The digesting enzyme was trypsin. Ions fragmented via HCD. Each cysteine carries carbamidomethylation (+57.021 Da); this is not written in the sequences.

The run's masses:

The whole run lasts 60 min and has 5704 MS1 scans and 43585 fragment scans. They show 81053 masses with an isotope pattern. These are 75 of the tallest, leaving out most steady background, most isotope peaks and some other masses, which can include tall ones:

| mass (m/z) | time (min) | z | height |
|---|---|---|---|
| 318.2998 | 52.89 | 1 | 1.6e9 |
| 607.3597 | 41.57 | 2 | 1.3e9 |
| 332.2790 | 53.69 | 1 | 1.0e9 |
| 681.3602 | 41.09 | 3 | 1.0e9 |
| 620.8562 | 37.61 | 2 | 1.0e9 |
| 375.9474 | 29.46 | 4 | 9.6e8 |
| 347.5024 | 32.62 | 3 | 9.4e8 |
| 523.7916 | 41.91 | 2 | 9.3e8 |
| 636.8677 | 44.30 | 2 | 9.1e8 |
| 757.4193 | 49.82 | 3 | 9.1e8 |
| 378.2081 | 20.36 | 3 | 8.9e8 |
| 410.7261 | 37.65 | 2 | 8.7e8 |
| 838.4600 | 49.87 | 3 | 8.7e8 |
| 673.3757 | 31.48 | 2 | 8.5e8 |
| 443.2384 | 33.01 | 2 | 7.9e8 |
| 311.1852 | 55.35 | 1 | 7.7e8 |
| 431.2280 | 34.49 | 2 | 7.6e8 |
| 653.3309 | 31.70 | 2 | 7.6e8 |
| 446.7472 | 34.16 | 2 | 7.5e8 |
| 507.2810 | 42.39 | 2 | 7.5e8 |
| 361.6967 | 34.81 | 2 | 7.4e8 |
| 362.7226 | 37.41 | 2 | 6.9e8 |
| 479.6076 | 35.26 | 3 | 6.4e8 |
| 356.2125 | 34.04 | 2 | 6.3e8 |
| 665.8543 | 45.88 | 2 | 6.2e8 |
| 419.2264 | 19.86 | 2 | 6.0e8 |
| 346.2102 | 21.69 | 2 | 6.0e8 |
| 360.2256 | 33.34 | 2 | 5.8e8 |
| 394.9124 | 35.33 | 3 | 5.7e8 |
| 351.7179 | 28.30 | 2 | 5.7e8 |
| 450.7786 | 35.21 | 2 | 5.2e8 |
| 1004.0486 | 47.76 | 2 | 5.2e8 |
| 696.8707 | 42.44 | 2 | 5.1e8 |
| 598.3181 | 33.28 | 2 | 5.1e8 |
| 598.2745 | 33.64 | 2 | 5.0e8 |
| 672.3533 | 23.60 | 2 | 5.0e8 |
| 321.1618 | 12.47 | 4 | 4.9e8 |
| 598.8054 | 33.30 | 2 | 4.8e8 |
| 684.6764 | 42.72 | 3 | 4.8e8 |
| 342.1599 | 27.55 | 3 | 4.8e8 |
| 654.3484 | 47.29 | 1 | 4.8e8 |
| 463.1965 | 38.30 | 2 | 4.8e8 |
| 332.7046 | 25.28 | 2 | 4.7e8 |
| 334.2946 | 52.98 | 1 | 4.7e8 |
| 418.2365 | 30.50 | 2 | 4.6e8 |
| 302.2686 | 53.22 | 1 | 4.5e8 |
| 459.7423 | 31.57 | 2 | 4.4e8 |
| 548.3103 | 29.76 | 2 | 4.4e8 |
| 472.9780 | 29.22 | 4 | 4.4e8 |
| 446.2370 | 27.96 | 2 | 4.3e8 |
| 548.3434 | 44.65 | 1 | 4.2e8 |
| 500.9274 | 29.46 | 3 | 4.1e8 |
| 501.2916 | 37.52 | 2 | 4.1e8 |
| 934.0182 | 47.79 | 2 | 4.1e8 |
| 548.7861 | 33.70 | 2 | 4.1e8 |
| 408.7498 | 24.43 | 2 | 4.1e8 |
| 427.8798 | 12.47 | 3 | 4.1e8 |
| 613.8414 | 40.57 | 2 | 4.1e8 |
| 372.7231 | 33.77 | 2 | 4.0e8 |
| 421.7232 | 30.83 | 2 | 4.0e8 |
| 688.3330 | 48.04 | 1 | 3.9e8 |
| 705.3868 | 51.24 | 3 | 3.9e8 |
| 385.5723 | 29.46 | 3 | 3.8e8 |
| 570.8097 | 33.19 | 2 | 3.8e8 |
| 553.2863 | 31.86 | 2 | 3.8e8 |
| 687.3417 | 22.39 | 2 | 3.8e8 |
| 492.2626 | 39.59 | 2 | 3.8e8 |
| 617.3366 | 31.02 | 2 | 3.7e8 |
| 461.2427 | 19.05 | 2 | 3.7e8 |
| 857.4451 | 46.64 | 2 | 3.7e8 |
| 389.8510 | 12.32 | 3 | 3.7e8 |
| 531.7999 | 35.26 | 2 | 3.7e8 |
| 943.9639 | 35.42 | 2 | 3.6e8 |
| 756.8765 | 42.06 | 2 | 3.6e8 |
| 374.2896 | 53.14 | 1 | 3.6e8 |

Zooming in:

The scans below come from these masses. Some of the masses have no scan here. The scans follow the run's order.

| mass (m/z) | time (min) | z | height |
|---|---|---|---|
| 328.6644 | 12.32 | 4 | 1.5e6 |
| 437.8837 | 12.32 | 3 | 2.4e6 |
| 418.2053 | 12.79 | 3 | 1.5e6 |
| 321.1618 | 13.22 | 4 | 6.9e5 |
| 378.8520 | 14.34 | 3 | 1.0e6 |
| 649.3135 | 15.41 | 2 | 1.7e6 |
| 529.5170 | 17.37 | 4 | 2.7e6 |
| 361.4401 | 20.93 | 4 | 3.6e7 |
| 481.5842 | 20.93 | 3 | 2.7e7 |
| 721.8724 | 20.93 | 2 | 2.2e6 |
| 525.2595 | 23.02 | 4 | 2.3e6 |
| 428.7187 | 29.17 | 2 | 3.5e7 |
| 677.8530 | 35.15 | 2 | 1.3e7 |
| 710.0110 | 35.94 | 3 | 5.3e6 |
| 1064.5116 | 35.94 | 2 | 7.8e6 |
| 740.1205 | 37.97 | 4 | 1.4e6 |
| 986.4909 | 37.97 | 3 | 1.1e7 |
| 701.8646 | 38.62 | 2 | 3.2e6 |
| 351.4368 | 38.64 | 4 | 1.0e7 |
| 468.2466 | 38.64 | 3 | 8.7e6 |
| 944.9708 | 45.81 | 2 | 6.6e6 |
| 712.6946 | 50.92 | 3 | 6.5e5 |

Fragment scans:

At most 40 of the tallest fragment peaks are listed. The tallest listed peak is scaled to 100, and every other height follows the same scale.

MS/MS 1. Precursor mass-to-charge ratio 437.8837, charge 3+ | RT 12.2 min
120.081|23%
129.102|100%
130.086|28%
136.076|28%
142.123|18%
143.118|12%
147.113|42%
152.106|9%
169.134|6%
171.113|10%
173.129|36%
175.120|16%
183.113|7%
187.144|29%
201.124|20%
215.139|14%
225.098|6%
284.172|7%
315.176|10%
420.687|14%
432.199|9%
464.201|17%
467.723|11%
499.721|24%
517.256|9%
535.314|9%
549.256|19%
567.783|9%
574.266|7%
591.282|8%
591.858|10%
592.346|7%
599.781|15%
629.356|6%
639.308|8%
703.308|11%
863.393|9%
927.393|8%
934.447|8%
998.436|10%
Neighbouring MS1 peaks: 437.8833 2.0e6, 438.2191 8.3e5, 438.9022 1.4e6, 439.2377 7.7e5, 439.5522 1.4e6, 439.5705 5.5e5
What each peak is: y1-H2O (129.102), y1 (147.113), a2 (187.144), y1-NH3 (130.086), y8++ (499.721), y9++ (549.256), y7++ (464.201), y10++ (599.781), b2 (215.139), y6++ (420.687), y8-CH4SO++ (467.723), y5 (703.308), y8 (998.436), y9-CH4SO++ (517.256), y10-CH4SO++ (567.783), y7 (927.393), y5-CH4SO (639.308), y2 (284.172), y4 (574.266)
Best hit: LTVASHEE[Methyl]M[Oxidation]HK [highly likely, 85%]

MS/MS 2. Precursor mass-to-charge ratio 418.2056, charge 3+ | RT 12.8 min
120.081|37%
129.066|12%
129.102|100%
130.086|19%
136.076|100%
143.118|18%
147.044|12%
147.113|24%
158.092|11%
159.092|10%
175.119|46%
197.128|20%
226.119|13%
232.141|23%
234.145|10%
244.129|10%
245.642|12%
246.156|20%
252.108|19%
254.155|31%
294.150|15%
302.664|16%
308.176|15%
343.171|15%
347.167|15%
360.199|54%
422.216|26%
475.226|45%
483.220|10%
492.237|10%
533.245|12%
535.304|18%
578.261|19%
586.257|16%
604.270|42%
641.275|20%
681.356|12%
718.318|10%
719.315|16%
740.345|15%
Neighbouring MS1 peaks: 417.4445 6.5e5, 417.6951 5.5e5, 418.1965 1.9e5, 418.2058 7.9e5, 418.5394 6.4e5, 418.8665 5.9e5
What each peak is: none made
Best hit: no reliable match

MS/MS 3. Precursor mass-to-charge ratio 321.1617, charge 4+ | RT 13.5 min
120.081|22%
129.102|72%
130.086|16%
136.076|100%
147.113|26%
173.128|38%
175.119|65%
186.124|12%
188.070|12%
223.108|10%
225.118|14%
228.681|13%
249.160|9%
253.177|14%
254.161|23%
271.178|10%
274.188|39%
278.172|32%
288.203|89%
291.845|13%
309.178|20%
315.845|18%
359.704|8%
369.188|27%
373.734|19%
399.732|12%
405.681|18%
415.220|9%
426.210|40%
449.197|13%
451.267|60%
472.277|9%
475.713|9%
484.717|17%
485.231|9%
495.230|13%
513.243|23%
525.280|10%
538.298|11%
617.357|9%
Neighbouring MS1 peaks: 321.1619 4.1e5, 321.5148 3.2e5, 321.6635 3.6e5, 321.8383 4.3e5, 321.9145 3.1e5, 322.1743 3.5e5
Relative to scan 1, the neutral mass is about 30.01 Da lighter. The peaks in common include scan 1's y1. Shifted by that mass, divided by the ion's charge: that scan's y6++ to 405.681, y7++ to 449.197, y8++ to 484.717.
What each peak is: y1-H2O (129.102), y1 (147.113), y6++ (405.681), y8++ (484.717), y1-NH3 (130.086), y7++ (449.197), y8-H2O++ (475.713), b5 (472.277)
Best hit: LTVASHEEMHK [highly likely, 90%]

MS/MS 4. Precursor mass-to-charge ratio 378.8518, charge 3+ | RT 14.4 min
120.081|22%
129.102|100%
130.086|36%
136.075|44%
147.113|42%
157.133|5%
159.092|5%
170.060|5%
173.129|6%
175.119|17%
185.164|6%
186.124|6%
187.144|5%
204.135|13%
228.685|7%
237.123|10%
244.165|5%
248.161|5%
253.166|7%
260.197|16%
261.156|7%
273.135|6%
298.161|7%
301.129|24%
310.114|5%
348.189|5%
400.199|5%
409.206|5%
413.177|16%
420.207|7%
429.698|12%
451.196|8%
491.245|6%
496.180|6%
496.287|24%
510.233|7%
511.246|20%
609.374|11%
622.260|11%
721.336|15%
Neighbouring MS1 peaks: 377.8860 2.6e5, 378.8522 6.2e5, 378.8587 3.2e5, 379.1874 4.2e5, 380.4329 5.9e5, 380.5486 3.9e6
What each peak is: y1-H2O (129.102), Y immonium (136.075), y1 (147.113), y1-NH3 (130.086), y7 (721.336), y2 (204.135), y8++ (429.698), y6 (622.260), y4 (420.207), y2-H2O (186.124), internal YHV (400.199)
Best hit: LYHVSDSEGK [highly likely, 95%]

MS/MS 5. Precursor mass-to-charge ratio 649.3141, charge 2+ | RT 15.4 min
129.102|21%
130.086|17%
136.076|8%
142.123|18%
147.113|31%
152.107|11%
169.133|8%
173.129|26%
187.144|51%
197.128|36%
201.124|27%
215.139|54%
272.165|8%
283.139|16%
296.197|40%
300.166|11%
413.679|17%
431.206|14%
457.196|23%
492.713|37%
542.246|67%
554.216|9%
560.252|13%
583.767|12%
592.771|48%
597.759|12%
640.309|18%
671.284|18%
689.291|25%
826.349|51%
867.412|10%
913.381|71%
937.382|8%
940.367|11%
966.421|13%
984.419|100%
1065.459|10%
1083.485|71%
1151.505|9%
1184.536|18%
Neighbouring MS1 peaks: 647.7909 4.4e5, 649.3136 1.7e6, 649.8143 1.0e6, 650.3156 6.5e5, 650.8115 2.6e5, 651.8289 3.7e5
Against scan 1, this peptide measures about 14.02 Da lighter. Recurring here: that scan's b2 and y1. Moved by the same mass, divided by the ion's charge: scan 1's y4 to 560.252, y5 to 689.291, y6++ to 413.679, y7 to 913.381, y7++ to 457.196.
What each peak is: y8 (984.419), y9 (1083.485), y7 (913.381), y9++ (542.246), b2 (215.139), a2 (187.144), y6 (826.349), y10++ (592.771), b3-H2O (296.197), y8++ (492.713), b2-H2O (197.128), y1 (147.113), internal TV (201.124), internal TV-CO (173.129), y5 (689.291), y7++ (457.196), y1-H2O (129.102), y5-H2O (671.284), precursor-H2O++ (640.309), y10 (1184.536), y1-NH3 (130.086), y6++ (413.679), y3 (431.206), y4 (560.252), y10-H2O++ (583.767), b8 (867.412), b10 (1151.505)
Best hit: LTVASHEEM[Oxidation]HK [more likely than not, 75%]; or LTVASHEEMH[Oxidation]K [less likely, 20%]
The fragments leave the site open.

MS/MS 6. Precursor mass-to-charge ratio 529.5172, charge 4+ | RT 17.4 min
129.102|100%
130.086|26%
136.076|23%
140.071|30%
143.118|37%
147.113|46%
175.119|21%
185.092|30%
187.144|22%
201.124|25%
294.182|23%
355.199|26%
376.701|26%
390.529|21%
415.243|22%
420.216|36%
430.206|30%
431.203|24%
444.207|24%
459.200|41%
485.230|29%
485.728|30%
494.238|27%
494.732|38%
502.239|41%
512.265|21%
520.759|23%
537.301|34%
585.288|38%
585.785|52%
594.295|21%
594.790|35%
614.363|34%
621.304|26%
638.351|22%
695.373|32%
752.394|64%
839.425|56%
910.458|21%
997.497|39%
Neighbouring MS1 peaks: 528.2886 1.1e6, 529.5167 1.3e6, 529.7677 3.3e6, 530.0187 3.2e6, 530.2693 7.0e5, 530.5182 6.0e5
What each peak is: y1-H2O (129.102), y7 (752.394), y8 (839.425), y1 (147.113), y10 (997.497), b9-NH3++ (494.732), y8++ (420.216), b11-NH3++ (594.790), y4 (537.301), y6 (695.373), b9-H2O++ (494.238), y7++ (376.701), y1-NH3 (130.086), b6-NH3 (621.304), internal LS (201.124), b8-NH3++ (444.207), y2 (294.182), y5 (638.351), y9 (910.458), b11-H2O++ (594.295)
Best hit: QTGITHEHTLSASGGTDKFK [highly likely, 90%]

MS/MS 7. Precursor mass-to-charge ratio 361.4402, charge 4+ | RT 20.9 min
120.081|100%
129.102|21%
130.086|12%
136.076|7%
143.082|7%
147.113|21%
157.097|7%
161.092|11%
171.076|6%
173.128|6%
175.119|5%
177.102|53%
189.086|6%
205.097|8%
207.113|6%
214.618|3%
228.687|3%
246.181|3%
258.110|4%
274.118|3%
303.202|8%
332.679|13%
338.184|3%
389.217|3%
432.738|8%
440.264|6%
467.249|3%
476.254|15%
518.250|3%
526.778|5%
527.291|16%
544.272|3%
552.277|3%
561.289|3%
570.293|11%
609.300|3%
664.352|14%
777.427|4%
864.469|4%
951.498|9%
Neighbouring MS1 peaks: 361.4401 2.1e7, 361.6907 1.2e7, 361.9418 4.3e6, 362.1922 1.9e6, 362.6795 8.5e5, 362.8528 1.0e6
What each peak is: F immonium (120.081), internal GF-CO (177.102), y1 (147.113), a2 (129.102), y5 (527.291), y9++ (476.254), y6 (664.352), y6++ (332.679), y1-NH3 (130.086), internal ST-CO (161.092), y11++ (570.293), y9 (951.498), internal GF (205.097), y8++ (432.738), y3 (303.202), b2 (157.097), internal ST (189.086), y4 (440.264), internal ST-H2O (171.076), y10++ (526.778), y8 (864.469), y7++ (389.217), y11-H2O++ (561.289), y2 (246.181), internal SLH (338.184), y9-H2O++ (467.249)
Best hit: VGFSTSSLHSHGVK [almost certain, 99%]

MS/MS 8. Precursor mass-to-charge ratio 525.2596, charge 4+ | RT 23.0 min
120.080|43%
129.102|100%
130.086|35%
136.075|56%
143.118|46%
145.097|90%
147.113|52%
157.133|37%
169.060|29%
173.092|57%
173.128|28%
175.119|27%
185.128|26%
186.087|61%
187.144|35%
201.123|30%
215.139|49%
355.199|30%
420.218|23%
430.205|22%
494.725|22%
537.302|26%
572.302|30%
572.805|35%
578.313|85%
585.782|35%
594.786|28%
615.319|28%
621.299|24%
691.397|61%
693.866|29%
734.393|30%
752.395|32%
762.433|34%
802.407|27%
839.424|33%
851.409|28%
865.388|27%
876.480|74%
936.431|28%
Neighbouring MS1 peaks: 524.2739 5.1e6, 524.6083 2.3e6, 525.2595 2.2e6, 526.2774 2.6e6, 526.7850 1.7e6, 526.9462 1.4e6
Relative to scan 6, the neutral mass is about 17.03 Da lighter. Recurring here: that scan's y1, y4, y7, y8 and y8++.
What each peak is: y1-H2O (129.102), y1 (147.113), F immonium (120.080), y1-NH3 (130.086), b11-H2O++ (585.782), y8 (839.424), y7 (752.395), b11++ (594.786), y4 (537.302), b6 (621.299), y8++ (420.218), b9++ (494.725)
Best hit: [Gln->pyro-Glu]-QTGITHEHTLSASGGTDKFK [highly likely, 90%]

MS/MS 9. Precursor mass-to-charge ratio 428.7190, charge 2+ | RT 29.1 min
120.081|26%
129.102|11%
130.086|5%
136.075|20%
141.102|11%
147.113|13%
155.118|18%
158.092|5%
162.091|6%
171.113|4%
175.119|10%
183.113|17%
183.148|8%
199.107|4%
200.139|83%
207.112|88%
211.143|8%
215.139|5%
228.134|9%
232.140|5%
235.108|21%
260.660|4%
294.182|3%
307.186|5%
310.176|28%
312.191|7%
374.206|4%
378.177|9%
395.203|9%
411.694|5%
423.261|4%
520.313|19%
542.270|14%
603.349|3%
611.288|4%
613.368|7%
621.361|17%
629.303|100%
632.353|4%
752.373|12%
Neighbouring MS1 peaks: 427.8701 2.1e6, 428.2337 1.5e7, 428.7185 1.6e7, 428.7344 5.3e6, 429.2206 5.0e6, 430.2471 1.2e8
What each peak is: y5 (629.303), internal SF-CO (207.112), a2 (200.139), F immonium (120.081), internal SF (235.108), Y immonium (136.075), y4 (542.270), y1 (175.119), y3 (395.203), b2 (228.134), y3-NH3 (378.177), y2 (232.140), y1-NH3 (158.092), y5-H2O (611.288)
Best hit: NISFYGR [highly likely, 95%]

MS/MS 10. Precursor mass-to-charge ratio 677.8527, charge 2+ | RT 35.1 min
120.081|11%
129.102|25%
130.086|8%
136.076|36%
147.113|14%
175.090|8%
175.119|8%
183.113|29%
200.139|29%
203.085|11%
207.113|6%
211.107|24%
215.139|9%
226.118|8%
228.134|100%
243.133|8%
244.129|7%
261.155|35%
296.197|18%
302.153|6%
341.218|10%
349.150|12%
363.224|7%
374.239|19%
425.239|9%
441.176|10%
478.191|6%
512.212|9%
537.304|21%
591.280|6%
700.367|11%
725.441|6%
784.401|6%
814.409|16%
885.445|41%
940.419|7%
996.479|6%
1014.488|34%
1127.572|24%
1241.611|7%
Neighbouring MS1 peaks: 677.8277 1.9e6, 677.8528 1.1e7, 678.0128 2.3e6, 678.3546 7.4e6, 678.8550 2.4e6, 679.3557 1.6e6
What each peak is: b2 (228.134), y7 (885.445), Y immonium (136.076), y2 (261.155), y8 (1014.488), a2 (200.139), y1-H2O (129.102), b2-NH3 (211.107), y9 (1127.572), y4 (537.304), y3 (374.239), y6 (814.409), y1 (147.113), internal ANY (349.150), y5 (700.367), b3 (341.218), internal NYY (441.176), internal ANYY (512.212), internal LE-CO (215.139), internal LE (243.133), y1-NH3 (130.086), y2-NH3 (244.129), y10 (1241.611), y8-H2O (996.479), internal EANY (478.191)
Best hit: LNLEANYYINK [almost certain, 99%]

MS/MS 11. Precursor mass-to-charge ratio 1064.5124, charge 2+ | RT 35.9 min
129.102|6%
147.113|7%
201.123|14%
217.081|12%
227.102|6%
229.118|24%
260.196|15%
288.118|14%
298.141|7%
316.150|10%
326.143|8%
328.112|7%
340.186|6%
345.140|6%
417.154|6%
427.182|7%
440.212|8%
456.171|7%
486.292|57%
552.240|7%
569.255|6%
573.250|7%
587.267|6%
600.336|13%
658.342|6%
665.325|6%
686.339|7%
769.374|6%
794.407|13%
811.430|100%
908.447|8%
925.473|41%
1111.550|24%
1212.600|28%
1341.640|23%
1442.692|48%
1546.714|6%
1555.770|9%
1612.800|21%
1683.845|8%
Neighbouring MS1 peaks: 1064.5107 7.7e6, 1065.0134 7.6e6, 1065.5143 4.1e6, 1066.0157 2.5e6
What each peak is: y7 (811.430), y4 (486.292), y12 (1442.692), y8 (925.473), y10 (1212.600), y9 (1111.550), b2 (229.118), y11 (1341.640), y14 (1612.800), y2 (260.196), a2 (201.123), internal SEA (288.118), y5 (600.336), y7-NH3 (794.407), internal ES (217.081), b3 (316.150), y13 (1555.770), internal NPN (326.143), y15 (1683.845), y8-NH3 (908.447), b3-H2O (298.141), y1 (147.113), b7 (686.339), b6 (573.250), b4-H2O (427.182), internal PNNPE (552.240), internal PNNPEL (665.325), y1-H2O (129.102), internal PE (227.102), internal SEAG (345.140), b8-H2O (769.374), a7 (658.342), internal PEL (340.186)
Best hit: VESEAGLTETWNPNNPELK [almost certain, 99%]

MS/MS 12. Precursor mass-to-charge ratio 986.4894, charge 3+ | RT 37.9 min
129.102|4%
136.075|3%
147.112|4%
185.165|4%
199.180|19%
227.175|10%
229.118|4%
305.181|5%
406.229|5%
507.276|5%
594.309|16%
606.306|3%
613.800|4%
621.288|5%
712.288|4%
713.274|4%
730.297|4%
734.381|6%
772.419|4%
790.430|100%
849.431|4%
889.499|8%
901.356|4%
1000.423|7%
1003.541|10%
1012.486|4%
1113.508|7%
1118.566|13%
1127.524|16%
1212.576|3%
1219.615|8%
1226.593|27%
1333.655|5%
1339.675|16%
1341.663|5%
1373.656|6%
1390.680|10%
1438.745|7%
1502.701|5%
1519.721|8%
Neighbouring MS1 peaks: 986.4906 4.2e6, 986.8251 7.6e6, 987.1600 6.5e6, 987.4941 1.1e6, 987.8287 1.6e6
What each peak is: y8 (790.430), b10 (1226.593), a2 (199.180), y6 (594.309), b9 (1127.524), b11 (1339.675), y11 (1118.566), b2 (227.175), y14 (1390.680), y10 (1003.541), y9 (889.499), y15 (1519.721), y12 (1219.615), b12 (1438.745), y14-NH3 (1373.656), y4 (406.229), y5 (507.276), y15-NH3 (1502.701), y3 (305.181), y13 (1333.655), y1-H2O (129.102), b7 (849.431), b10++ (613.800), y8-H2O (772.419), internal VE (229.118), y1 (147.112), Y immonium (136.075), b5 (606.306)
Best hit: IITDYKDYDVLVEGNTDNVPVSTTSAK [almost certain, 99%]

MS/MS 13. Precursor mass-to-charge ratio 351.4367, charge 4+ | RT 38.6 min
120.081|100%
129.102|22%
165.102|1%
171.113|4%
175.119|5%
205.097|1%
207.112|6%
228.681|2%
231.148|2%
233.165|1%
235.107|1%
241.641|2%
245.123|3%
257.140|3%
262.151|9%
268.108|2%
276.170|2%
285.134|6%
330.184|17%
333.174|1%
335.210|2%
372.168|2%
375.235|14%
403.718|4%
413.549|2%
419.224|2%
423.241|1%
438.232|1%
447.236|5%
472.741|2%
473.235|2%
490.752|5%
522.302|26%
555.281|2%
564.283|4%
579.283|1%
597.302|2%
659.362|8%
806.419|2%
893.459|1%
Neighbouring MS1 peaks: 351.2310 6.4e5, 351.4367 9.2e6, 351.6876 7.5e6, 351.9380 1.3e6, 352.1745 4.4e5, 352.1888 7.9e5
What each peak is: F immonium (120.081), y4 (522.302), y5++ (330.184), y3 (375.235), y2 (262.151), y5 (659.362), internal FS-CO (207.112), internal FH (285.134), y1 (175.119), y8++ (490.752), y7++ (447.236), y9++ (564.283), y6++ (403.718), y2-NH3 (245.123), internal FH-CO (257.140), b2 (276.170), y9-H2O++ (555.281), y10+++ (419.224), internal SFH (372.168), b5 (597.302), internal FS (235.107), b3 (423.241), y7 (893.459), y7-H2O++ (438.232)
Best hit: FKFSSFHFLSR [almost certain, 99%]

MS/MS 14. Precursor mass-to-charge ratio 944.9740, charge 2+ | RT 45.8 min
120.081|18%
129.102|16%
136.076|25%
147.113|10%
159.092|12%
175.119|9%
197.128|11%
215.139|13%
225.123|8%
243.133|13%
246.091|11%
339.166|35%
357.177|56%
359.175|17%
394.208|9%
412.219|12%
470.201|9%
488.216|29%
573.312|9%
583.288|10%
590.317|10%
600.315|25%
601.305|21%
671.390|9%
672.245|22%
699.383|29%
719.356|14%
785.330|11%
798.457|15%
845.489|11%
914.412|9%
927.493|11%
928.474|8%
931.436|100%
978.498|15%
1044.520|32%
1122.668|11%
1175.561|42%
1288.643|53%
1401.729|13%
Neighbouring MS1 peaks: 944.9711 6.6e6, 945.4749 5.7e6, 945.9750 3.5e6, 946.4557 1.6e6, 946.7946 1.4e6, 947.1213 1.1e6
What each peak is: y8 (931.436), b3 (357.177), y11 (1288.643), y10 (1175.561), b3-H2O (339.166), y9 (1044.520), b4 (488.216), internal PDENTD (672.245), b5 (601.305), internal LNM (359.175), y1-H2O (129.102), y6 (719.356), y12 (1401.729), b2 (243.133), a2 (215.139), internal NM (246.091), y1 (147.113), y5 (590.317), b5-H2O (583.288), y8-NH3 (914.412), b2-H2O (225.123)
Best hit: ELNMIIMLPDENTDLK [almost certain, 99%]

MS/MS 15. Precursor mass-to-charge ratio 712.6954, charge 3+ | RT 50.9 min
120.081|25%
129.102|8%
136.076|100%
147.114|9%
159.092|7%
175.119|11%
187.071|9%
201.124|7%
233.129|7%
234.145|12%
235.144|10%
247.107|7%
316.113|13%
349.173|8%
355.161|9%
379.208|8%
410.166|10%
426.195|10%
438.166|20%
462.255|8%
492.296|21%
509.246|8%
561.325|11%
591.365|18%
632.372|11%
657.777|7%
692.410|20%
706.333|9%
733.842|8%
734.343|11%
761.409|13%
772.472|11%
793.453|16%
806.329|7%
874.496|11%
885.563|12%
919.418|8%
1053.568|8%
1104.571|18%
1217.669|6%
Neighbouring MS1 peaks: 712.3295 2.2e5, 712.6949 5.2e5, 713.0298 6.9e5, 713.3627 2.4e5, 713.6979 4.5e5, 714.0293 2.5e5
What each peak is: Y immonium (136.076), y10 (1104.571), y7 (761.409), b3 (316.113), y2 (234.145), y6 (632.372), y5 (561.325), y8 (874.496), b2 (187.071), y1 (147.114), b8 (919.418), y3 (349.173), y1-H2O (129.102), y4 (462.255), b7 (806.329), y11 (1217.669)
Best hit: ADEVYNNLITELEAVIDSK [almost certain, 99%]

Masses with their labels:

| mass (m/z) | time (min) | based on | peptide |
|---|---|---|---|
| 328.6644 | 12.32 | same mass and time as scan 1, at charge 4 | LTVASHEE[Methyl]M[Oxidation]HK |
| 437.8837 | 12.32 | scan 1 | LTVASHEE[Methyl]M[Oxidation]HK |
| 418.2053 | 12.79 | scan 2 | not assigned |
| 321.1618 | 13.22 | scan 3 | LTVASHEEMHK |
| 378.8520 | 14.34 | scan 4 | LYHVSDSEGK |
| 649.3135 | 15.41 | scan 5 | LTVASHEEM[Oxidation]HK (site uncertain) |
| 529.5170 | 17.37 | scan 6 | QTGITHEHTLSASGGTDKFK |
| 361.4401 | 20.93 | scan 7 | VGFSTSSLHSHGVK |
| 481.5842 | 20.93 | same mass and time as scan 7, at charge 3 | VGFSTSSLHSHGVK |
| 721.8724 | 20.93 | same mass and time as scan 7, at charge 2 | VGFSTSSLHSHGVK |
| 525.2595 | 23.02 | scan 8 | [Gln->pyro-Glu]-QTGITHEHTLSASGGTDKFK |
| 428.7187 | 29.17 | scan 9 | NISFYGR |
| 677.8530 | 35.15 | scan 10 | LNLEANYYINK |
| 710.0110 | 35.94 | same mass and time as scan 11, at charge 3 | VESEAGLTETWNPNNPELK |
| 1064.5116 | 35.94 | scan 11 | VESEAGLTETWNPNNPELK |
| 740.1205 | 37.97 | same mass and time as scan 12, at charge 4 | IITDYKDYDVLVEGNTDNVPVSTTSAK |
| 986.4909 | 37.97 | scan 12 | IITDYKDYDVLVEGNTDNVPVSTTSAK |
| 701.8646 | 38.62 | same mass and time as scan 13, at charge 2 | FKFSSFHFLSR |
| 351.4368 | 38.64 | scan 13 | FKFSSFHFLSR |
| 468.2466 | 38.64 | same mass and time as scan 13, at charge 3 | FKFSSFHFLSR |
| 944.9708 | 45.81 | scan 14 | ELNMIIMLPDENTDLK |
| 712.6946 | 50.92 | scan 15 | ADEVYNNLITELEAVIDSK |